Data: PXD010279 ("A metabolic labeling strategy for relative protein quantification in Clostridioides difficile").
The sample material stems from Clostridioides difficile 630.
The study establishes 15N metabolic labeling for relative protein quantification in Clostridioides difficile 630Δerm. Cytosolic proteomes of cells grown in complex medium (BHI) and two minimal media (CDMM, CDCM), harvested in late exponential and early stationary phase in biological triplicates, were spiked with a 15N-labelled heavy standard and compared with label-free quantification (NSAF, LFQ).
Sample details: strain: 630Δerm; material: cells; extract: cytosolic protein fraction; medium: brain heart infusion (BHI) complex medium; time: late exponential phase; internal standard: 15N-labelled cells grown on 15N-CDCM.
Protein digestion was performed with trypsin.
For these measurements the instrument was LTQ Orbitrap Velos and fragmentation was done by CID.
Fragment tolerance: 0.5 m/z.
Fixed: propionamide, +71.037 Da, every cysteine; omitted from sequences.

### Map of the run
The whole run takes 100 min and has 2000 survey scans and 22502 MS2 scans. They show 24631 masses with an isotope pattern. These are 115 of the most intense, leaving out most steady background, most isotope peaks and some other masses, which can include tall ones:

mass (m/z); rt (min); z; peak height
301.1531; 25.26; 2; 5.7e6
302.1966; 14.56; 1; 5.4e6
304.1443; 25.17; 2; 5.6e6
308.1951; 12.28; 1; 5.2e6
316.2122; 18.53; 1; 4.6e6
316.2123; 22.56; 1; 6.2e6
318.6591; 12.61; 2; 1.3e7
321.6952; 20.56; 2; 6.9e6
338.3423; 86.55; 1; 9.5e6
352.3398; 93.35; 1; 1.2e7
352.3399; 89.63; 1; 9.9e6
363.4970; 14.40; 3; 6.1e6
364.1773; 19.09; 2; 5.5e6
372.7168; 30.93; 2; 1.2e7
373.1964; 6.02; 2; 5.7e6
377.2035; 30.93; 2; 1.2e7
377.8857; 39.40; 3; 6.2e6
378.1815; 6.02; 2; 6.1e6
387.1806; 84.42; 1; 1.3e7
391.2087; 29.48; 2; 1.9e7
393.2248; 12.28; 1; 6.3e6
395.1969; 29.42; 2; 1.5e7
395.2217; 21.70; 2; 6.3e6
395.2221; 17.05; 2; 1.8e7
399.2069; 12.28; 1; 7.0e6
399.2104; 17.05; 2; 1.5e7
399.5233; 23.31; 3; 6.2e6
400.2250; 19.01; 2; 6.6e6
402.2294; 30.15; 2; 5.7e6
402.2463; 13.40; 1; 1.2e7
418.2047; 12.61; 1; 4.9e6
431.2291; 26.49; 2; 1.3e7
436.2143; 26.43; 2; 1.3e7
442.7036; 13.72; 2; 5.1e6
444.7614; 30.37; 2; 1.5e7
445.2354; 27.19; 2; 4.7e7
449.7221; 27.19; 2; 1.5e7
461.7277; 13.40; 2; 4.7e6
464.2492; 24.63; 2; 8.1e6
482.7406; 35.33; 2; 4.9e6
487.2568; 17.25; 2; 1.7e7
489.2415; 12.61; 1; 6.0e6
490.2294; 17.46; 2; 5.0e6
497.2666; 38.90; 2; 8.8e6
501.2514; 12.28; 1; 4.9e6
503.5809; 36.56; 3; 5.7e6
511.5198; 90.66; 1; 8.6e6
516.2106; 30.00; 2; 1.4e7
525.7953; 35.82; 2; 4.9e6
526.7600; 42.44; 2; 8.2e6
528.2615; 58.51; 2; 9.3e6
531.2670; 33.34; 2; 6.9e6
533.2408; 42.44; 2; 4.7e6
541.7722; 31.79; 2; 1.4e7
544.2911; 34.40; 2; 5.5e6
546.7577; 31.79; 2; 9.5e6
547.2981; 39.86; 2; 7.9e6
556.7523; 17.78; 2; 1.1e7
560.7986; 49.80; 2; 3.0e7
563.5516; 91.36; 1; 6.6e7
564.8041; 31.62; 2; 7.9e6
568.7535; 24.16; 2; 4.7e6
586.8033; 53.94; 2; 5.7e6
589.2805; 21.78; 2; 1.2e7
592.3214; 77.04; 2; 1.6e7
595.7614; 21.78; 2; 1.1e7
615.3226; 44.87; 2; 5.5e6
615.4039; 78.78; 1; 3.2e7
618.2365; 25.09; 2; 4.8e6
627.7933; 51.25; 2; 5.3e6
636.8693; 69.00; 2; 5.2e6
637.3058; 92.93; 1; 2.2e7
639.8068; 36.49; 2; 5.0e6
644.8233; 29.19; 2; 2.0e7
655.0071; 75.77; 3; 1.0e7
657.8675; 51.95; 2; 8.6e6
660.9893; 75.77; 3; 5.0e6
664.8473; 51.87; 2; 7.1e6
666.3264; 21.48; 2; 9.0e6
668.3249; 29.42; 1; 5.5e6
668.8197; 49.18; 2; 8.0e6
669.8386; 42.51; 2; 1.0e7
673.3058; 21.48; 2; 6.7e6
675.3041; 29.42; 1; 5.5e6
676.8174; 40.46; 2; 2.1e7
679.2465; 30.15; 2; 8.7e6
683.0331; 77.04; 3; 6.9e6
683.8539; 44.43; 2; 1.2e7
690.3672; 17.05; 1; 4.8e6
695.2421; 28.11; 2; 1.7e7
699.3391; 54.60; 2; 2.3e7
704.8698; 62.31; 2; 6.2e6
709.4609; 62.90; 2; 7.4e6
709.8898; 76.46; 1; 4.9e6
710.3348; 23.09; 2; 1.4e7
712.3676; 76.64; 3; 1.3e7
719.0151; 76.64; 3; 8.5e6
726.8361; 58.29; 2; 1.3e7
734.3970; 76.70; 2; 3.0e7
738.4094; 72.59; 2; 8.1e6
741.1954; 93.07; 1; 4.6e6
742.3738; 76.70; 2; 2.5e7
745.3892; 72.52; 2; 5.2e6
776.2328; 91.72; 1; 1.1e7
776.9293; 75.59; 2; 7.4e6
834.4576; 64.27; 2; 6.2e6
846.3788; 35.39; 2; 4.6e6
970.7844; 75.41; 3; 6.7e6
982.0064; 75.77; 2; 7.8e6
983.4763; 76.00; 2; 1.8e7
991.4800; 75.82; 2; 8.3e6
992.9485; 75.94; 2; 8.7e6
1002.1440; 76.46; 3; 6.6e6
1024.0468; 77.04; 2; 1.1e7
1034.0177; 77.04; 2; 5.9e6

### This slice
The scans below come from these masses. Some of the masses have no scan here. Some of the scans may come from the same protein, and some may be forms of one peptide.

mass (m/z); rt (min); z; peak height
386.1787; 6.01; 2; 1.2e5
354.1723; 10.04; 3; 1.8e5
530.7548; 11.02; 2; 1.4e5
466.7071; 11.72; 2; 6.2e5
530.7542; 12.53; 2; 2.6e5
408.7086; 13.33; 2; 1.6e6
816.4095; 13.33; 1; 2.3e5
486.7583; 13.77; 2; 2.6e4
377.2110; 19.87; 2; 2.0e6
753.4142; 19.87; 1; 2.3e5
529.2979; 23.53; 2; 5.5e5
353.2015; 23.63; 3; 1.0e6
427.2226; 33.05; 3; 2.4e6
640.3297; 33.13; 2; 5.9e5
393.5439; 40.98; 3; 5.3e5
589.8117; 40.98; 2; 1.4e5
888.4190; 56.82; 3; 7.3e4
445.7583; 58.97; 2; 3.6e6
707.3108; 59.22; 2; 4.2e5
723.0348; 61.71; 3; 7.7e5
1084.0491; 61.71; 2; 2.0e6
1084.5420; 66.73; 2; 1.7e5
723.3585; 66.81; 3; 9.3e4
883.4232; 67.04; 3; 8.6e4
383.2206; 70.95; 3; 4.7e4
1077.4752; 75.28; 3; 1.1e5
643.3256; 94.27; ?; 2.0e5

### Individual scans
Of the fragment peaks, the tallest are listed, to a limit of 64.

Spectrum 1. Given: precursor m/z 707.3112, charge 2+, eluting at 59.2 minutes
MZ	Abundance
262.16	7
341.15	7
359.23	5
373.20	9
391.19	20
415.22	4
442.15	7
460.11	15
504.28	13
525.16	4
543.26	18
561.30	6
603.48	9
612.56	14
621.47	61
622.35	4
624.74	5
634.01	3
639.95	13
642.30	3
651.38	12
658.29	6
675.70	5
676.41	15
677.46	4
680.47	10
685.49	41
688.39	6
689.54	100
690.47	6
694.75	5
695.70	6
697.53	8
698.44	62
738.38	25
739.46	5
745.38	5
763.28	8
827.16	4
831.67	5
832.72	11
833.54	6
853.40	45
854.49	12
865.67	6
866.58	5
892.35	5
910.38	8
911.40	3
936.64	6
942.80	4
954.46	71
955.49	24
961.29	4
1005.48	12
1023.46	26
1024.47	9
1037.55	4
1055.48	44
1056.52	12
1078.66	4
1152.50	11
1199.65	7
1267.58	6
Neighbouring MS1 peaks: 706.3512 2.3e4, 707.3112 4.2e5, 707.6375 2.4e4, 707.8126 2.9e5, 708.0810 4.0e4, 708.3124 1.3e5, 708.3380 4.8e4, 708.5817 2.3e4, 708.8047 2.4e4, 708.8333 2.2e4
Ion assignments: 262.16 is y2, 391.19 is y3, 504.28 is y4, 651.38 is y5, 738.38 is y6, 853.40 is y7, 954.46 is y8, 1055.48 is y9, 621.47 is y10 2+, 359.23 is b3, 460.11 is b4, 561.30 is b5, 676.41 is b6, 763.28 is b7, 910.38 is b8, 1023.46 is b9, 1152.50 is b10, 1267.58 is b11, 373.20 is y3-H2O, 1037.55 is y9-H2O, 341.15 is b3-H2O, 442.15 is b4-H2O, 543.26 is b5-H2O, 658.29 is b6-H2O, 745.38 is b7-H2O, 892.35 is b8-H2O, 1005.48 is b9-H2O, 698.44 is parent-H2O 2+, 677.46 is b6 isotope, 739.46 is y6 isotope, 854.49 is y7 isotope, 911.40 is b8 isotope, 955.49 is y8 isotope, 1024.47 is b9 isotope, 1056.52 is y9 isotope
Call: GDWTTDSFIEDK 0.99
From: GMP synthase [glutamine-hydrolyzing] (guaA, Q18CT8)

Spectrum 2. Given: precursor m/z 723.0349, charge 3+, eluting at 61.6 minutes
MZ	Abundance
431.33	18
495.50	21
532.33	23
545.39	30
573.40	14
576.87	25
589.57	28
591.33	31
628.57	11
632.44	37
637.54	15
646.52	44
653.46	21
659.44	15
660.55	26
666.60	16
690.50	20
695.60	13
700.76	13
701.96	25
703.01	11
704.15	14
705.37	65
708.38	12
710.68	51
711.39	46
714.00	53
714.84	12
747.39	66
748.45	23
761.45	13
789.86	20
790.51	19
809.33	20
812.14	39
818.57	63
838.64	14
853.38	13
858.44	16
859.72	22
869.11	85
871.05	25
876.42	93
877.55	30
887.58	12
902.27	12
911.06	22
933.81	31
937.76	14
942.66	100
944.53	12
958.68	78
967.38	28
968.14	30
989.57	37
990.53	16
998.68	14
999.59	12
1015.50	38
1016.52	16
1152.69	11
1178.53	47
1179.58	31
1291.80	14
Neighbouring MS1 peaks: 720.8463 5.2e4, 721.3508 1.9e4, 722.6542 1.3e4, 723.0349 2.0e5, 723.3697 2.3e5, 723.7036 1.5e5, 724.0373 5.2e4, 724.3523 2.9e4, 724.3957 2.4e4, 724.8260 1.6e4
Ion assignments: 545.39 is y5, 632.44 is y6, 747.39 is y7, 876.42 is y8, 989.57 is y9, 495.50 is y9 2+, 1152.69 is y10, 576.87 is y10 2+, 761.45 is y14 2+, 789.86 is y15 2+, 818.57 is y16 2+, 869.11 is y17 2+, 942.66 is y18 2+, 431.33 is b4, 532.33 is b5, 944.53 is b10, 1015.50 is b11, 1178.53 is b12, 1291.80 is b13, 710.68 is b14 2+, 812.14 is b16 2+, 911.06 is b18 2+, 967.38 is b19 2+, 858.44 is y8-H2O, 637.54 is b13-H2O 2+, 701.96 is b14-H2O 2+, 958.68 is b19-H2O 2+, 646.52 is b13 2+ or b7, 748.45 is y7 isotope, 877.55 is y8 isotope, 990.53 is y9 isotope, 1016.52 is b11 isotope, 1179.58 is b12 isotope
Call: GIIFTGGPNSAYLEDSPTISK 0.99
From: GMP synthase [glutamine-hydrolyzing] (guaA, Q18CT8)

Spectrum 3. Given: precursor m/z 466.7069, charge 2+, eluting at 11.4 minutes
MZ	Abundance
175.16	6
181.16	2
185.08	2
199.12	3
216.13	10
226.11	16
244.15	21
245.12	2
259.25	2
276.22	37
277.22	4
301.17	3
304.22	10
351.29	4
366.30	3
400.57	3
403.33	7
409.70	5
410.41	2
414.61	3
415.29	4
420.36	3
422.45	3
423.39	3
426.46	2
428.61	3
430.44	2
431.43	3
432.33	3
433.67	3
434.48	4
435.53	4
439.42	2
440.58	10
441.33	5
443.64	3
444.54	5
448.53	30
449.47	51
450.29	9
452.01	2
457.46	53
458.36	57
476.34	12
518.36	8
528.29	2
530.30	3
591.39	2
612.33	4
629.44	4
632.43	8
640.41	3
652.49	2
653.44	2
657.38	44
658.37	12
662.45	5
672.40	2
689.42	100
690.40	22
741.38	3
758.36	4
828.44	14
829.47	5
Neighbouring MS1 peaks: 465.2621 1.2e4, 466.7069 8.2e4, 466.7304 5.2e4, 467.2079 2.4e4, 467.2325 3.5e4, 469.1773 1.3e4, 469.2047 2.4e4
Ion assignments: 175.16 is y1, 304.22 is y2, 403.33 is y3, 518.36 is y4, 632.43 is y5, 689.42 is y6, 244.15 is b2, 301.17 is b3, 415.29 is b4, 530.30 is b5, 629.44 is b6, 758.36 is b7, 672.40 is y6-NH3, 226.11 is b2-H2O, 612.33 is b6-NH3, 741.38 is b7-NH3, 216.13 is a2, 457.46 is parent-H2O 2+, 690.40 is y6 isotope
Call: NEGNDVER 0.99
From: GMP synthase [glutamine-hydrolyzing] (guaA, Q18CT8)

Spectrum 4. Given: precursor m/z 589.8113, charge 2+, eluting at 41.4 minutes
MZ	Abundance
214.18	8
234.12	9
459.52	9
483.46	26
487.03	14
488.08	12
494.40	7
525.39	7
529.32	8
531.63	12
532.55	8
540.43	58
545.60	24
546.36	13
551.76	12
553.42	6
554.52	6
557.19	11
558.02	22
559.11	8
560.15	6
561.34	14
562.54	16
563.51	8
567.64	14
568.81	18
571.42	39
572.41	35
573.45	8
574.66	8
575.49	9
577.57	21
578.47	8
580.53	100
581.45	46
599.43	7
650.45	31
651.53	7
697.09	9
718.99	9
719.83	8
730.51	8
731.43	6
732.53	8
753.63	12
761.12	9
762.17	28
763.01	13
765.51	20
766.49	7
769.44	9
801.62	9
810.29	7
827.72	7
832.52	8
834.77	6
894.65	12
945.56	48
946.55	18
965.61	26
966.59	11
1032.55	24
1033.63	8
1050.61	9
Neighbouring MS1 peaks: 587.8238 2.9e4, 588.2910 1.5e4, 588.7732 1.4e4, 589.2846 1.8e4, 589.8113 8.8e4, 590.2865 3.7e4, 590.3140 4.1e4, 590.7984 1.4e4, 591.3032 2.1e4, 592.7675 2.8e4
Ion assignments: 234.12 is y2, 494.40 is y4, 650.45 is y5, 765.51 is y6, 894.65 is y7, 965.61 is y8, 483.46 is y8 2+, 540.43 is y9 2+, 214.18 is b2, 529.32 is b5, 832.52 is b7, 945.56 is b8, 1032.55 is b9, 580.53 is parent-H2O 2+, 651.53 is y5 isotope, 766.49 is y6 isotope, 946.55 is b8 isotope, 966.59 is y8 isotope, 1033.63 is b9 isotope
Call: VNAEDRFLSK 0.99
From: GMP synthase [glutamine-hydrolyzing] (guaA, Q18CT8)

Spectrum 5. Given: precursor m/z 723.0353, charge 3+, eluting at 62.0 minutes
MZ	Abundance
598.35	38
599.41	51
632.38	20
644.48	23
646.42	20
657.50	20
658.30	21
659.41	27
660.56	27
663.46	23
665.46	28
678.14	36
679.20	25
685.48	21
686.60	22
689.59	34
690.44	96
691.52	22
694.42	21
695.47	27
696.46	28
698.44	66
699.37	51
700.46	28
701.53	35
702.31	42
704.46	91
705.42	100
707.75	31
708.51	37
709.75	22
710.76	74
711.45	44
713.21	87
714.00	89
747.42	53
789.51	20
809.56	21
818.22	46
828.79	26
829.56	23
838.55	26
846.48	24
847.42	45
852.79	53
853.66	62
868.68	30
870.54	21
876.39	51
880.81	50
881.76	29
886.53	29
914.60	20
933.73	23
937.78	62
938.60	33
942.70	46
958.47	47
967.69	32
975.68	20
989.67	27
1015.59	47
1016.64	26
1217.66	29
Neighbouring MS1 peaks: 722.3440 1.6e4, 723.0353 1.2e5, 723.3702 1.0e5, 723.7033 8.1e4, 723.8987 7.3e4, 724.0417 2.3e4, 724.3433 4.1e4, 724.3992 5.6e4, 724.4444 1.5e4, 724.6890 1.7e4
The same precursor as scan 2 and at about the same time. The peaks in common include that scan's b11, b14 2+, b19 2+, y6, y7, y8, y9 and y18 2+.
Ion assignments: 632.38 is y6, 747.42 is y7, 876.39 is y8, 989.67 is y9, 713.21 is y13 2+, 942.70 is y18 2+, 1015.59 is b11, 710.76 is b14 2+, 967.69 is b19 2+, 646.42 is b7 or b13 2+, 1016.64 is b11 isotope
Call: GIIFTGGPNSAYLEDSPTISK 0.99
From: GMP synthase [glutamine-hydrolyzing] (guaA, Q18CT8)

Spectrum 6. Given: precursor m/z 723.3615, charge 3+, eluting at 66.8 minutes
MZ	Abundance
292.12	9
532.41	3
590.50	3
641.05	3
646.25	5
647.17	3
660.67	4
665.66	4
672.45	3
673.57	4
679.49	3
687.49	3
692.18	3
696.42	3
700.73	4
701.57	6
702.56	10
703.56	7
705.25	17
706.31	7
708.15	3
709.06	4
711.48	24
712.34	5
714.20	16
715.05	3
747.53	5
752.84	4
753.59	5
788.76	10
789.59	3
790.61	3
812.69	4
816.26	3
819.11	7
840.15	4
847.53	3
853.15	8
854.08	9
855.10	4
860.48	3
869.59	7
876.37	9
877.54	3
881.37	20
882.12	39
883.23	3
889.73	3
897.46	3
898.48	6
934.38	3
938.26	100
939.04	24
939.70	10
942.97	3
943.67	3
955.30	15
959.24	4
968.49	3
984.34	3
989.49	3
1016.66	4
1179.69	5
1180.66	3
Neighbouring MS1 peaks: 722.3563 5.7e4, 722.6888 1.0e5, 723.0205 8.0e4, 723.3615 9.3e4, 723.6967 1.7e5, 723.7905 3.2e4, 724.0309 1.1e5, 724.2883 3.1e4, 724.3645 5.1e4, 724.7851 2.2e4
Relative to scan 5, this peptide measures about 0.98 Da heavier. Recurring here: that scan's y8, y9 and y18 2+.
Ion assignments: 876.37 is y8, 989.49 is y9, 869.59 is y17 2+, 942.97 is y18 2+, 532.41 is b5, 646.25 is b7, 1016.66 is b11, 1179.69 is b12, 711.48 is b14 2+, 702.56 is b14-H2O 2+, 877.54 is y8 isotope, 1180.66 is b12 isotope
Call: GIIFTGGPN[+0.9840]SAYLEDSPTISK 0.85
From: GMP synthase [glutamine-hydrolyzing] (guaA, Q18CT8)

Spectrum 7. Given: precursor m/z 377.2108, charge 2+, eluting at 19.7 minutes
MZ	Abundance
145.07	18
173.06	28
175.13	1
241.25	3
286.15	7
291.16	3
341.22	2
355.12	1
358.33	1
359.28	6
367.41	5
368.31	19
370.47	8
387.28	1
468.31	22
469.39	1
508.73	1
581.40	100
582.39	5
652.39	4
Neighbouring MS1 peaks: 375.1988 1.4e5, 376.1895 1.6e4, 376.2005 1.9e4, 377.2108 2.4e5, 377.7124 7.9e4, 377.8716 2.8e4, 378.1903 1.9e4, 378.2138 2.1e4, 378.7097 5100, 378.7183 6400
Ion assignments: 367.41 is y3, 468.31 is y4, 581.40 is y5, 291.16 is y5 2+, 652.39 is y6, 173.06 is b2, 286.15 is b3, 387.28 is b4, 145.07 is a2, 359.28 is a4, 368.31 is parent-H2O 2+, 469.39 is y4 isotope, 582.39 is y5 isotope
Call: TAITYGK 0.99
From: GMP synthase [glutamine-hydrolyzing] (guaA, Q18CT8)

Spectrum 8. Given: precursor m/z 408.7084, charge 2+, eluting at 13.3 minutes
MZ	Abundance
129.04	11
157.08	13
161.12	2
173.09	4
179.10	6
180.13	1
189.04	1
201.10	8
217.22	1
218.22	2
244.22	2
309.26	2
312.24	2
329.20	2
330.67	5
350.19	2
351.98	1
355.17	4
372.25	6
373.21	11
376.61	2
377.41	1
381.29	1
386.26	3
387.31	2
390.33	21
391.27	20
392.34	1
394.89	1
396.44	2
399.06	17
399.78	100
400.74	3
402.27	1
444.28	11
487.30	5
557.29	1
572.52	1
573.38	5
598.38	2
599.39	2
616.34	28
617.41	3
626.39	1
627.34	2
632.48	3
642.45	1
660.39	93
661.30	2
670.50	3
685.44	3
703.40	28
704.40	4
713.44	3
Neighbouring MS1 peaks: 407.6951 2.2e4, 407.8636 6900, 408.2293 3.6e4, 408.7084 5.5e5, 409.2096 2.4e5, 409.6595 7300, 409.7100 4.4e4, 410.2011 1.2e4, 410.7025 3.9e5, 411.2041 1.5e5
Ion assignments: 444.28 is y4, 573.38 is y5, 660.39 is y6, 330.67 is y6 2+, 157.08 is b2, 244.22 is b3, 373.21 is b4, 599.39 is b6, 670.50 is b7, 201.10 is y2-NH3, 355.17 is b4-H2O, 129.04 is a2 or y1-H2O, 399.78 is parent-H2O 2+, 661.30 is y6 isotope
Call: GVSEPEAK 0.98
From: GMP synthase [glutamine-hydrolyzing] (guaA, Q18CT8)

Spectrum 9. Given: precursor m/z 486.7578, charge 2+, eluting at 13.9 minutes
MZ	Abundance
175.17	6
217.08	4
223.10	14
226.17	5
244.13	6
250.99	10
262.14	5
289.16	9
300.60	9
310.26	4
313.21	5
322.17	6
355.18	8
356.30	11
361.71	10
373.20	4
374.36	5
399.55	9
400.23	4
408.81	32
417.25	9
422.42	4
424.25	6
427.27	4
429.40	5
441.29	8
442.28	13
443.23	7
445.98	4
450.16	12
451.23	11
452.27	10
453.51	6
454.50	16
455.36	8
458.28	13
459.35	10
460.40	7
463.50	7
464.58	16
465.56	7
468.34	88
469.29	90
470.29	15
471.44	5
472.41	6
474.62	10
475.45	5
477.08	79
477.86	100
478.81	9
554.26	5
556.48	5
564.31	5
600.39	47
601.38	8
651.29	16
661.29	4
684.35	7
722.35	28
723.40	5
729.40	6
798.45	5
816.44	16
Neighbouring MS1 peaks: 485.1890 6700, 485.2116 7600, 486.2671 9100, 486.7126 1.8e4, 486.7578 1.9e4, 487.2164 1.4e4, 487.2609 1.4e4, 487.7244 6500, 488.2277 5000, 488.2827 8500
Against scan 8, this peptide measures about 156.10 Da heavier. The peaks in common include scan 8's b3 and b4. Shifted by that mass, divided by the ion's charge: scan 8's y4 to 600.39 (y5 here), y5 to 729.40 (y6 here), y6 to 816.44 (y7 here), y6 2+ to 408.81 (y7 2+ here).
Ion assignments: 175.17 is y1, 374.36 is y3, 600.39 is y5, 729.40 is y6, 816.44 is y7, 408.81 is y7 2+, 458.28 is y8 2+, 244.13 is b3, 373.20 is b4, 226.17 is b3-H2O, 355.18 is b4-H2O, 442.28 is a5, 356.30 is y3-H2O or y6-H2O 2+, 477.86 is parent-H2O 2+, 601.38 is y5 isotope
Call: GVSEPEAKR 0.95
From: GMP synthase [glutamine-hydrolyzing] (guaA, Q18CT8)

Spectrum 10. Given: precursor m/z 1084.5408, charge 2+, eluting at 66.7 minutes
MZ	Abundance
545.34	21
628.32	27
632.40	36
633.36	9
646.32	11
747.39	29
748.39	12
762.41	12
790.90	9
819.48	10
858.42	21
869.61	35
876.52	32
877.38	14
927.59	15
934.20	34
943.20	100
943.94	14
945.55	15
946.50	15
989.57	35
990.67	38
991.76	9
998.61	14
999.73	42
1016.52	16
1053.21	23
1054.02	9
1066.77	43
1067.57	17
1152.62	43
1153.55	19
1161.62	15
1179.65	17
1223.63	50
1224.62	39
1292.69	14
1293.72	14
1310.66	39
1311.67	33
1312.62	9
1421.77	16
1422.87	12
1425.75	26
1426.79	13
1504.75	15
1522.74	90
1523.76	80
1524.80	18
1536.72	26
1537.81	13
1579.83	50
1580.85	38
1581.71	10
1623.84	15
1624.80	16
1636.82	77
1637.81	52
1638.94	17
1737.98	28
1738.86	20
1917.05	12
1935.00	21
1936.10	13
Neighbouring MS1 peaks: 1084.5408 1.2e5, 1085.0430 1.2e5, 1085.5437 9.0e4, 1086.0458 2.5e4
Same neutral mass as scan 6, at another charge and at about the same time. Shared peaks include that scan's b7, b11, b12, y8, y9, y17 2+ and y18 2+.
Ion assignments: 545.34 is y5, 632.40 is y6, 747.39 is y7, 876.52 is y8, 989.57 is y9, 1152.62 is y10, 1223.63 is y11, 1310.66 is y12, 1425.75 is y13, 1522.74 is y14, 1579.83 is y15, 1636.82 is y16, 1737.98 is y17, 869.61 is y17 2+, 943.20 is y18 2+, 999.73 is y19 2+, 646.32 is b7, 945.55 is b10, 1016.52 is b11, 1179.65 is b12, 1292.69 is b13, 1421.77 is b14, 1536.72 is b15, 1623.84 is b16, 1935.00 is b19, 1293.72 is y12-NH3, 1504.75 is y14-H2O, 628.32 is b7-H2O, 927.59 is b10-H2O, 998.61 is b11-H2O, 1161.62 is b12-H2O, 1917.05 is b19-H2O, 858.42 is b9 or y8-H2O, 633.36 is y6 isotope, 748.39 is y7 isotope, 877.38 is y8 isotope, 1153.55 is y10 isotope, 1224.62 is y11 isotope, 1311.67 is y12 isotope, 1422.87 is b14 isotope, 1426.79 is y13 isotope, 1523.76 is y14 isotope, 1537.81 is b15 isotope, 1580.85 is y15 isotope, 1624.80 is b16 isotope, 1637.81 is y16 isotope, 1738.86 is y17 isotope, 1936.10 is b19 isotope
Call: GIIFTGGPN[+0.9840]SAYLEDSPTISK 0.95
From: GMP synthase [glutamine-hydrolyzing] (guaA, Q18CT8)

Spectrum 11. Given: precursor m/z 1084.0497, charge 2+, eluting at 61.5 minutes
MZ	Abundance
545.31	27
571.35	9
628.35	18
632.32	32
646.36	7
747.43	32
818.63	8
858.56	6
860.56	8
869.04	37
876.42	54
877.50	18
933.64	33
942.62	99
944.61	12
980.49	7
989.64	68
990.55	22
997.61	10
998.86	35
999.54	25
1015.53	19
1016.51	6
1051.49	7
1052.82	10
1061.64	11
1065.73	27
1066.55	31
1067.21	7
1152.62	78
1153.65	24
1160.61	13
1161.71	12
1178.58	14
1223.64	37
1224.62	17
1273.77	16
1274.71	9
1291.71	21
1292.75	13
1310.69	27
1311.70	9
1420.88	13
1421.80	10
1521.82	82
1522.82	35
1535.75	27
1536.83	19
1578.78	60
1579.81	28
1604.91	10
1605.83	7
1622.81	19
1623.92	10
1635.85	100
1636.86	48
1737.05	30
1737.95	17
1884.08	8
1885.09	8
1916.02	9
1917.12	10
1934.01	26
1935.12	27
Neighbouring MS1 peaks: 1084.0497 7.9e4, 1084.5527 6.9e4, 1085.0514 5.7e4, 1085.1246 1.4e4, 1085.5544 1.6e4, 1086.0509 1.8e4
Same neutral mass as scan 5, at another charge and at about the same time. Shared peaks include scan 5's b11, y6, y7, y8, y9 and y18 2+.
Ion assignments: 545.31 is y5, 632.32 is y6, 747.43 is y7, 876.42 is y8, 989.64 is y9, 1152.62 is y10, 1223.64 is y11, 1310.69 is y12, 1521.82 is y14, 1578.78 is y15, 1635.85 is y16, 818.63 is y16 2+, 1737.05 is y17, 869.04 is y17 2+, 1884.08 is y18, 942.62 is y18 2+, 998.86 is y19 2+, 646.36 is b7, 944.61 is b10, 1015.53 is b11, 1178.58 is b12, 1291.71 is b13, 1420.88 is b14, 1535.75 is b15, 1622.81 is b16, 1934.01 is b19, 858.56 is y8-H2O, 933.64 is y18-H2O 2+, 571.35 is b6-H2O, 628.35 is b7-H2O, 997.61 is b11-H2O, 1160.61 is b12-H2O, 1273.77 is b13-H2O, 1916.02 is b19-H2O, 877.50 is y8 isotope, 990.55 is y9 isotope, 1016.51 is b11 isotope, 1153.65 is y10 isotope, 1161.71 is b12-H2O isotope, 1224.62 is y11 isotope, 1292.75 is b13 isotope, 1311.70 is y12 isotope, 1421.80 is b14 isotope, 1522.82 is y14 isotope, 1536.83 is b15 isotope, 1579.81 is y15 isotope, 1623.92 is b16 isotope, 1636.86 is y16 isotope, 1737.95 is y17 isotope, 1885.09 is y18 isotope, 1917.12 is b19-H2O isotope, 1935.12 is b19 isotope
Call: GIIFTGGPNSAYLEDSPTISK 0.99
From: GMP synthase [glutamine-hydrolyzing] (guaA, Q18CT8)

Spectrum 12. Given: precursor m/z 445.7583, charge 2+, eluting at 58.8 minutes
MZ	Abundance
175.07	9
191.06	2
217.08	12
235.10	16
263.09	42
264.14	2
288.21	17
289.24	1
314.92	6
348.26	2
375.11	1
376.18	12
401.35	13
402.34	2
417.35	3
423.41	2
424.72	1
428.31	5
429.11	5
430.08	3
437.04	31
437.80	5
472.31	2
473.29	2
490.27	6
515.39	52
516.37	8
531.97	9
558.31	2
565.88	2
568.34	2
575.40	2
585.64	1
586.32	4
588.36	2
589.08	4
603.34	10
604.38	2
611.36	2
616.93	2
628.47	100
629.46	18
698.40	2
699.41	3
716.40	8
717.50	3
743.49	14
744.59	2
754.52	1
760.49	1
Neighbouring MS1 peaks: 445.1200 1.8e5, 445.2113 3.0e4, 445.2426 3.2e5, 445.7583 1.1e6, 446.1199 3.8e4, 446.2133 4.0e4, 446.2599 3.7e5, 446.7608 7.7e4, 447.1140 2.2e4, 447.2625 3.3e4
Ion assignments: 175.07 is y1, 288.21 is y2, 401.35 is y3, 515.39 is y4, 628.47 is y5, 314.92 is y5 2+, 743.49 is y6, 263.09 is b2, 376.18 is b3, 490.27 is b4, 603.34 is b5, 716.40 is b6, 586.32 is b5-NH3, 698.40 is b6-H2O, 699.41 is b6-NH3, 235.10 is a2, 348.26 is a3, 437.04 is parent-H2O 2+, 402.34 is y3 isotope, 516.37 is y4 isotope, 604.38 is b5 isotope, 629.46 is y5 isotope, 717.50 is b6 isotope, 744.59 is y6 isotope
Call: FDINLIR 0.99
From: GMP synthase [glutamine-hydrolyzing] (guaA, Q18CT8)

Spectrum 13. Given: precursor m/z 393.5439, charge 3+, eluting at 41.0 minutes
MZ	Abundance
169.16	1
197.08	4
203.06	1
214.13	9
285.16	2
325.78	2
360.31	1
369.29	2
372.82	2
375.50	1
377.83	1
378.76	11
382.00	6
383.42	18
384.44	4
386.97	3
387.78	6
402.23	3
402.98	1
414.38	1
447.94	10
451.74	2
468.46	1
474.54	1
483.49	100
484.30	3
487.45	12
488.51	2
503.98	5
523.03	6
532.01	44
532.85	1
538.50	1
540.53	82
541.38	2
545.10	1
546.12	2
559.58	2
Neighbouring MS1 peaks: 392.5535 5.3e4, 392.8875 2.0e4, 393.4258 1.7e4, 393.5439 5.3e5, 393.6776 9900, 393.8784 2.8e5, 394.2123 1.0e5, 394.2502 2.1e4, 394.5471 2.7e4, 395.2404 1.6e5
The same neutral mass as scan 4, in a different charge state and at about the same time. Shared peaks include that scan's b2, y8 2+ and y9 2+.
Ion assignments: 383.42 is y6 2+, 447.94 is y7 2+, 483.49 is y8 2+, 540.53 is y9 2+, 214.13 is b2, 197.08 is b2-NH3, 387.78 is parent-H2O 3+
Call: VNAEDRFLSK 0.99
From: GMP synthase [glutamine-hydrolyzing] (guaA, Q18CT8)

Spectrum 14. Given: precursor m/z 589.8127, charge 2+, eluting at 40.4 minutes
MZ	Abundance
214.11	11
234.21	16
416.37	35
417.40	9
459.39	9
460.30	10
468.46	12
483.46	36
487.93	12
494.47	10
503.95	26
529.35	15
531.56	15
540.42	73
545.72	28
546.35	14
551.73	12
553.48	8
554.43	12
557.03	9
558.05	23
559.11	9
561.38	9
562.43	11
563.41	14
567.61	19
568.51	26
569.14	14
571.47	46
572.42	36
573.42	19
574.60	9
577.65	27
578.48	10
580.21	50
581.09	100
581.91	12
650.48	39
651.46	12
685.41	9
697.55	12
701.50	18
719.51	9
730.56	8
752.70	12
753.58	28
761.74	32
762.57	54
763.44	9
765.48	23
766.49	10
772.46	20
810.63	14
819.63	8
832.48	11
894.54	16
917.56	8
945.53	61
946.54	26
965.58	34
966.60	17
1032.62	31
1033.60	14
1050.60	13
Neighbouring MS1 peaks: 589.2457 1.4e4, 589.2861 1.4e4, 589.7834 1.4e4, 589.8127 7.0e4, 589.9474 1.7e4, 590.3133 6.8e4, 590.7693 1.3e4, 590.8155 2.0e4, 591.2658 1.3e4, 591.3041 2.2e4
The same neutral mass as scan 13, at another charge. Shared peaks include that scan's b2, y8 2+ and y9 2+.
Ion assignments: 234.21 is y2, 494.47 is y4, 650.48 is y5, 765.48 is y6, 894.54 is y7, 965.58 is y8, 483.46 is y8 2+, 540.42 is y9 2+, 214.11 is b2, 529.35 is b5, 685.41 is b6, 832.48 is b7, 945.53 is b8, 1032.62 is b9, 917.56 is a8, 581.09 is parent-H2O 2+, 651.46 is y5 isotope, 766.49 is y6 isotope, 946.54 is b8 isotope, 966.60 is y8 isotope, 1033.60 is b9 isotope
Call: VNAEDRFLSK 0.99
From: GMP synthase [glutamine-hydrolyzing] (guaA, Q18CT8)

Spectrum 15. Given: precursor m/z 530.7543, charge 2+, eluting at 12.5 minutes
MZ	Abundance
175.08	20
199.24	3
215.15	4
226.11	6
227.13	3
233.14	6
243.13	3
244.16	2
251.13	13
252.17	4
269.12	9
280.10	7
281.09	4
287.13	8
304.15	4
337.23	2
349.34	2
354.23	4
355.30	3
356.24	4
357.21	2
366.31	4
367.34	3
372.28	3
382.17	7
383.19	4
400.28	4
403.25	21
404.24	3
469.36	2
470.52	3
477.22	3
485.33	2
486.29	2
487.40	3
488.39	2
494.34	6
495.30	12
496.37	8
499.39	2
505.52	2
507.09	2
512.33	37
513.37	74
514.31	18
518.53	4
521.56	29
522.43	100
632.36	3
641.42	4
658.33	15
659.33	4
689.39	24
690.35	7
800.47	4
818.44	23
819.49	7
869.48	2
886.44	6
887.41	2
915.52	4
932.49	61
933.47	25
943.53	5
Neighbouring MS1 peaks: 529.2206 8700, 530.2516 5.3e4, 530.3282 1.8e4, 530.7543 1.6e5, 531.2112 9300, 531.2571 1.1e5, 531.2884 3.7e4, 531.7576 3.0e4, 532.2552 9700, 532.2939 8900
Against scan 3, this peptide measures about 128.09 Da heavier. Recurring here: that scan's y1, y2, y3, y5 and y6. Moved by the same mass: scan 3's b2 to 372.28 (b3 here), b5 to 658.33 (b6 here), b7 to 886.44 (b8 here).
Ion assignments: 175.08 is y1, 304.15 is y2, 403.25 is y3, 632.36 is y5, 689.39 is y6, 818.44 is y7, 932.49 is y8, 243.13 is b2, 372.28 is b3, 658.33 is b6, 886.44 is b8, 287.13 is y2-NH3, 800.47 is y7-H2O, 915.52 is y8-NH3, 226.11 is b2-NH3, 354.23 is b3-H2O, 869.48 is b8-NH3, 215.15 is a2, 521.56 is parent-H2O 2+, 404.24 is y3 isotope, 659.33 is b6 isotope, 690.35 is y6 isotope, 819.49 is y7 isotope, 887.41 is b8 isotope, 933.47 is y8 isotope
Call: KNEGNDVER 0.99
From: GMP synthase [glutamine-hydrolyzing] (guaA, Q18CT8)

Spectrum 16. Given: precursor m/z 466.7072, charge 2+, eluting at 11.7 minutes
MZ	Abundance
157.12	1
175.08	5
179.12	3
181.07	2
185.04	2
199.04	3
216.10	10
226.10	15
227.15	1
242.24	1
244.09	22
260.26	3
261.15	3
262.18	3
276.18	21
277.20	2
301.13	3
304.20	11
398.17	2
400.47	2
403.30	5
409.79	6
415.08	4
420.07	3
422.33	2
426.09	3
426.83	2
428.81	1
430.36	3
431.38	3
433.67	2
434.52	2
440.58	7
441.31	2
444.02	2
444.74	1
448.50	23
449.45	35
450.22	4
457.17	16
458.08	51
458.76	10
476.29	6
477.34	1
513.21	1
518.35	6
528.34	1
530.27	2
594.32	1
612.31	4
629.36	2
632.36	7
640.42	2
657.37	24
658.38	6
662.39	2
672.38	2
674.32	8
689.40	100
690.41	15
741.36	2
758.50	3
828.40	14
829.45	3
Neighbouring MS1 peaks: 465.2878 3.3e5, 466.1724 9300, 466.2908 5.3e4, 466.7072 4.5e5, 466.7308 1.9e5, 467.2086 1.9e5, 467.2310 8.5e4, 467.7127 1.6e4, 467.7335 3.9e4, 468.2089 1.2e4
The same precursor as scan 3 and at about the same time. Shared peaks include that scan's b5, b6, y1, y2, y3, y4, y5 and y6.
Ion assignments: 175.08 is y1, 304.20 is y2, 403.30 is y3, 518.35 is y4, 632.36 is y5, 689.40 is y6, 409.79 is y7 2+, 244.09 is b2, 301.13 is b3, 415.08 is b4, 530.27 is b5, 629.36 is b6, 226.10 is b2-H2O, 612.31 is b6-NH3, 741.36 is b7-NH3, 216.10 is a2, 458.08 is parent-H2O 2+, 690.41 is y6 isotope
Call: NEGNDVER 0.99
From: GMP synthase [glutamine-hydrolyzing] (guaA, Q18CT8)

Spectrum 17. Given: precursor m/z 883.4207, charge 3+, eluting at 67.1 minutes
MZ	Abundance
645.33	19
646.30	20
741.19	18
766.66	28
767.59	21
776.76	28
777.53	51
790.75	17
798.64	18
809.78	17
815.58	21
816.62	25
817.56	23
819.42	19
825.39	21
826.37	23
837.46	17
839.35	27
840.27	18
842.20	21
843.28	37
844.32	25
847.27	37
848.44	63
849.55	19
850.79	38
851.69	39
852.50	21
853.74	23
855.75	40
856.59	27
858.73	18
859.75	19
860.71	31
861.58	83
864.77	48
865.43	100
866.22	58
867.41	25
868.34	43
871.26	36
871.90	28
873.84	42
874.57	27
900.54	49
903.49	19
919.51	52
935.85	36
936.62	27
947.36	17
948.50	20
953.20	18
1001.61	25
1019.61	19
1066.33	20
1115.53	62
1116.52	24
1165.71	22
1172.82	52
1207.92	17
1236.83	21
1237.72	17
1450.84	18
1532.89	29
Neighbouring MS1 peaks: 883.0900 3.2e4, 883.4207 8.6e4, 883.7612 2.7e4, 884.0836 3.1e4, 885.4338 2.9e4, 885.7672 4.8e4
Ion assignments: 646.30 is y5, 777.53 is y6, 848.44 is y7, 919.51 is y8, 1115.53 is y10, 645.33 is y11 2+, 1532.89 is b14, 864.77 is b16 2+, 900.54 is b17 2+, 935.85 is b18 2+, 1066.33 is b20 2+, 1172.82 is b22 2+, 815.58 is b15 2+ or a8, 1001.61 is b19 2+ or y9-NH3, 849.55 is y7 isotope, 1116.52 is y10 isotope
Call: VPEGFTIVANTNDCPVAAMENVER with an M+1 precursor 0.90
From: GMP synthase [glutamine-hydrolyzing] (guaA, Q18CT8)

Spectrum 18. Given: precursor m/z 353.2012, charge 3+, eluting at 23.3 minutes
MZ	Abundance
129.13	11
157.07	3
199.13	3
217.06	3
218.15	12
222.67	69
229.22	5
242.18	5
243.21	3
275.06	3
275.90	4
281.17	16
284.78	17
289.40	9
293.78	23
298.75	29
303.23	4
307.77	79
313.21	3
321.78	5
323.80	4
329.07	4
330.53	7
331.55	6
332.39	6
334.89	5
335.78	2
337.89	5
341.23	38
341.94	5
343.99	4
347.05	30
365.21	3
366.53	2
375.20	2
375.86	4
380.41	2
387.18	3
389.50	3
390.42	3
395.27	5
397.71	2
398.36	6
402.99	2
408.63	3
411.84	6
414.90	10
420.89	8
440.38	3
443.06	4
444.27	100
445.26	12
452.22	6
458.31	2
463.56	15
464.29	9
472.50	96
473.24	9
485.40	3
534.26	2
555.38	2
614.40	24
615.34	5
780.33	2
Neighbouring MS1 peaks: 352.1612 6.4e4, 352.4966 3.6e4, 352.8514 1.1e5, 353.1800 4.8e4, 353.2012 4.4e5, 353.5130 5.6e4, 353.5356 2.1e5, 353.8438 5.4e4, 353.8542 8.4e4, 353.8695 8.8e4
Against scan 8, the neutral mass is about 241.18 Da heavier. Recurring here: scan 8's y4. Shifted by that mass: that scan's b2 to 398.36 (b4 here), b3 to 485.40 (b5 here), b4 to 614.40 (b6 here).
Ion assignments: 218.15 is y2, 347.05 is y3, 444.27 is y4, 222.67 is y4 2+, 472.50 is y9 2+, 242.18 is b2, 398.36 is b4, 485.40 is b5, 614.40 is b6, 307.77 is b6 2+, 420.89 is b8 2+, 129.13 is y1-H2O, 281.17 is b3-H2O, 298.75 is b6-H2O 2+, 445.26 is y4 isotope, 615.34 is b6 isotope
Call: LKGVSEPEAK 0.99
From: GMP synthase [glutamine-hydrolyzing] (guaA, Q18CT8)

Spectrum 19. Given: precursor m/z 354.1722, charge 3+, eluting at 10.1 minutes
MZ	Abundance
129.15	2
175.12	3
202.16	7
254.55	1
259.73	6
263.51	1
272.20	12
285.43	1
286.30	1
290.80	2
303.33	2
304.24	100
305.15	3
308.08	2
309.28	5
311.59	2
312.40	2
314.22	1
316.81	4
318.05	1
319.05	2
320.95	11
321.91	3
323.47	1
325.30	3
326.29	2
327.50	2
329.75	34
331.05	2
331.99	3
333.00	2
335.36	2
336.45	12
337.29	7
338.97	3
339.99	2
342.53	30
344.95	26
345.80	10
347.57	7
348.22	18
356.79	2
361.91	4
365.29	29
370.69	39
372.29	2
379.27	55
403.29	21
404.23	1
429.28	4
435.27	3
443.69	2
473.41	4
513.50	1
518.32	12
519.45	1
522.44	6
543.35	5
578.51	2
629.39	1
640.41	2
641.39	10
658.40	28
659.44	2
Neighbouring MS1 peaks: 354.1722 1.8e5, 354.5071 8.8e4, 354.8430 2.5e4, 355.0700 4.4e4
The same neutral mass as scan 15, in a different charge state, but 2 min earlier. Recurring here: that scan's b6, y1, y2 and y3.
Ion assignments: 175.12 is y1, 304.24 is y2, 403.29 is y3, 202.16 is y3 2+, 518.32 is y4, 259.73 is y4 2+, 316.81 is y5 2+, 429.28 is b4, 543.35 is b5, 272.20 is b5 2+, 658.40 is b6, 329.75 is b6 2+, 379.27 is b7 2+, 336.45 is y6-H2O 2+, 320.95 is b6-H2O 2+, 348.22 is parent-H2O 3+, 404.23 is y3 isotope, 519.45 is y4 isotope, 659.44 is b6 isotope
Call: KNEGNDVER 0.99
From: GMP synthase [glutamine-hydrolyzing] (guaA, Q18CT8)

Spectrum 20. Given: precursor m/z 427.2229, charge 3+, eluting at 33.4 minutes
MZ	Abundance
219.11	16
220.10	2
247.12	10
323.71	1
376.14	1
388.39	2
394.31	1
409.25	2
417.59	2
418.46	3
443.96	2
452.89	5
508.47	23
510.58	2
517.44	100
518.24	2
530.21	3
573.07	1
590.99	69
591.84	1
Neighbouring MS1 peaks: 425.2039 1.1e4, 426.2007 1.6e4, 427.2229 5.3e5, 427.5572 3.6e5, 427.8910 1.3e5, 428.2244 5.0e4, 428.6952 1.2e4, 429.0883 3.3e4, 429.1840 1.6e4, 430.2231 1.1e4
Ion assignments: 452.89 is y8 2+, 517.44 is y9 2+, 590.99 is y10 2+, 247.12 is b2, 418.46 is b7 2+, 508.47 is y9-H2O 2+, 409.25 is b7-H2O 2+, 219.11 is a2
Call: VFEEESNKLGK 0.99
From: GMP synthase [glutamine-hydrolyzing] (guaA, Q18CT8)

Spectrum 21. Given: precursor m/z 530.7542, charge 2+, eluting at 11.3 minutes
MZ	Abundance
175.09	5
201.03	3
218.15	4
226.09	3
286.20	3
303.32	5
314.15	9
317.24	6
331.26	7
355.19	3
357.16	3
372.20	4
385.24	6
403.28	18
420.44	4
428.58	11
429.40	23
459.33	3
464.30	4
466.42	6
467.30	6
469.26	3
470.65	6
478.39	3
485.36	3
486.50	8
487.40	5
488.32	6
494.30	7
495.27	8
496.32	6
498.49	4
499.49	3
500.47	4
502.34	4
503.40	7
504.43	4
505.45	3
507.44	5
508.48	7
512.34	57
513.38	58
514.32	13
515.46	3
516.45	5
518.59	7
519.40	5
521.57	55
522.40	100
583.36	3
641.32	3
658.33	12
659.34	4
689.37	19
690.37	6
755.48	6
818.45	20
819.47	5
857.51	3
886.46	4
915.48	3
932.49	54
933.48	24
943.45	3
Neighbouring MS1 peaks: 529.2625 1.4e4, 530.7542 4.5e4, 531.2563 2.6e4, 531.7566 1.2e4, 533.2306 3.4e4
Same precursor as scan 15. Recurring here: that scan's b3, b6, b8, y3, y6, y7 and y8.
Ion assignments: 403.28 is y3, 689.37 is y6, 818.45 is y7, 932.49 is y8, 372.20 is b3, 429.40 is b4, 658.33 is b6, 886.46 is b8, 286.20 is y2-H2O, 915.48 is y8-NH3, 226.09 is b2-NH3, 355.19 is b3-NH3, 641.32 is b6-NH3, 521.57 is parent-H2O 2+, 659.34 is b6 isotope, 690.37 is y6 isotope, 819.47 is y7 isotope, 933.48 is y8 isotope
Call: KNEGNDVER 0.99
From: GMP synthase [glutamine-hydrolyzing] (guaA, Q18CT8)

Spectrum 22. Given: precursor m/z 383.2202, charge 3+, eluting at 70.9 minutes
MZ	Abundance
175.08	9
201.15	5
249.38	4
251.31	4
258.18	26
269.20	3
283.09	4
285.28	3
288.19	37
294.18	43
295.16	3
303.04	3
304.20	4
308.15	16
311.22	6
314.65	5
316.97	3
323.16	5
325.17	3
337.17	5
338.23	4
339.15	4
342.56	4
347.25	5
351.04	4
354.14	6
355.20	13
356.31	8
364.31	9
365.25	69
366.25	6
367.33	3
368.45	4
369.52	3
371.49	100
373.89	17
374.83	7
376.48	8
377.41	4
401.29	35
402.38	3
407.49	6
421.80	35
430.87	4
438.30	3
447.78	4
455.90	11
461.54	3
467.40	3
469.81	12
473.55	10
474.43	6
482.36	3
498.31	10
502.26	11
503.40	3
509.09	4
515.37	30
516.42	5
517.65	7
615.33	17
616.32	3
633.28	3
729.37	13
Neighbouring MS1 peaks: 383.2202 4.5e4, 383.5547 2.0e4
Against scan 12, this peptide measures about 257.14 Da heavier. Shared peaks include that scan's y1, y2, y3 and y4. Moved by the same mass: that scan's b3 to 633.28 (b5 here).
Ion assignments: 175.08 is y1, 288.19 is y2, 401.29 is y3, 515.37 is y4, 633.28 is b5, 498.31 is y4-NH3, 502.26 is b4-H2O, 615.33 is b5-H2O, 308.15 is b5-H2O 2+, 729.37 is b6-H2O, 365.25 is b6-H2O 2+, 421.80 is b7-H2O 2+, 258.18 is b2 or y4 2+, 402.38 is y3 isotope, 503.40 is b4-H2O isotope, 516.42 is y4 isotope
Call: EKFDINLIR 0.95
From: GMP synthase [glutamine-hydrolyzing] (guaA, Q18CT8)

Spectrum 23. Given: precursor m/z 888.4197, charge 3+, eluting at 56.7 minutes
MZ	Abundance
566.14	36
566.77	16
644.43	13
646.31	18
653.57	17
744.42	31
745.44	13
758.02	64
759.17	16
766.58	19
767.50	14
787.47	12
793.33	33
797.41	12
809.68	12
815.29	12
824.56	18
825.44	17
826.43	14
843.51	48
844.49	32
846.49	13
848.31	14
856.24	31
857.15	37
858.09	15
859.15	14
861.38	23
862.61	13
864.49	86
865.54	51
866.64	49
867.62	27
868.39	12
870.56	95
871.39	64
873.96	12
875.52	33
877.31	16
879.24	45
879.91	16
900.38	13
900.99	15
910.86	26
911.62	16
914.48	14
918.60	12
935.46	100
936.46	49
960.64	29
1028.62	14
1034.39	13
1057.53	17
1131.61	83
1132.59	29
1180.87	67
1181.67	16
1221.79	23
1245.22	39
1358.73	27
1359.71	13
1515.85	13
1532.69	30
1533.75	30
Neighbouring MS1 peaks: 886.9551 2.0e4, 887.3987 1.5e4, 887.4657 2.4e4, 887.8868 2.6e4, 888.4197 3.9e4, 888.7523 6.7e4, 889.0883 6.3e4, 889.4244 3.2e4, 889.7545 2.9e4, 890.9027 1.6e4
Ion assignments: 646.31 is y5, 793.33 is y6, 864.49 is y7, 935.46 is y8, 1034.39 is y9, 1131.61 is y10, 653.57 is y11 2+, 875.52 is y15 2+, 910.86 is y16 2+, 960.64 is y17 2+, 744.42 is b7, 843.51 is b8, 914.48 is b9, 1028.62 is b10, 1358.73 is b13, 1532.69 is b14, 815.29 is b15 2+, 900.38 is b17 2+, 1180.87 is b22 2+, 1245.22 is b23 2+, 758.02 is b14-H2O 2+, 856.24 is b16-H2O 2+, 745.44 is b7 isotope, 844.49 is b8 isotope, 865.54 is y7 isotope, 936.46 is y8 isotope, 1132.59 is y10 isotope, 1359.71 is b13 isotope, 1533.75 is b14 isotope
Call: VPEGFTIVANTNDCPVAAM[+15.9949]ENVER 0.99
From: GMP synthase [glutamine-hydrolyzing] (guaA, Q18CT8)

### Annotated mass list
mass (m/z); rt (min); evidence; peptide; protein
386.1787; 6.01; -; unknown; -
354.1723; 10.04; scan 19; KNEGNDVER; guaA
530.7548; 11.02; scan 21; KNEGNDVER; guaA
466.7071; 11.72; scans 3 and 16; NEGNDVER; guaA
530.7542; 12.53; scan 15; KNEGNDVER; guaA
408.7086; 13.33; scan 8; GVSEPEAK; guaA
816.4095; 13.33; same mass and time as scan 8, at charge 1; GVSEPEAK; guaA
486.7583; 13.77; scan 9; GVSEPEAKR; guaA
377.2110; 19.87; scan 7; TAITYGK; guaA
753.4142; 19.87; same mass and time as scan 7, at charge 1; TAITYGK; guaA
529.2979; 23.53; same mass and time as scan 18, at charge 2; LKGVSEPEAK; guaA
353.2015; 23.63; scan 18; LKGVSEPEAK; guaA
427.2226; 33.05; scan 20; VFEEESNKLGK; guaA
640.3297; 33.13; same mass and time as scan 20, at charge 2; VFEEESNKLGK; guaA
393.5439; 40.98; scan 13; VNAEDRFLSK; guaA
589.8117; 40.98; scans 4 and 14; VNAEDRFLSK; guaA
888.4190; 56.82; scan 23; VPEGFTIVANTNDCPVAAM[+15.9949]ENVER; guaA
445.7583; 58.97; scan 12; FDINLIR; guaA
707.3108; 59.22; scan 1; GDWTTDSFIEDK; guaA
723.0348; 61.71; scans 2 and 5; GIIFTGGPNSAYLEDSPTISK; guaA
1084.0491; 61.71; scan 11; GIIFTGGPNSAYLEDSPTISK; guaA
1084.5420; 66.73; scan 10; GIIFTGGPN[+0.9840]SAYLEDSPTISK; guaA
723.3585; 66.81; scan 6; GIIFTGGPN[+0.9840]SAYLEDSPTISK; guaA
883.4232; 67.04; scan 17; VPEGFTIVANTNDCPVAAMENVER with an M+1 precursor; guaA
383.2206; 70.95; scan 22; EKFDINLIR; guaA
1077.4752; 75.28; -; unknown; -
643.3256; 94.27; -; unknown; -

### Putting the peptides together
- Scans 1, 2, 3, 4, 5, 6, 7, 8, 9, 10, 11, 12, 13, 14, 15, 16, 17, 18, 19, 20, 21, 22 and 23: 13 peptides of GMP synthase [glutamine-hydrolyzing] (guaA, Q18CT8). These scans cover residues 49-69, 109-115, 138-161, 194-205, 255-263, 267-296 and 306-316 of its 511 residues.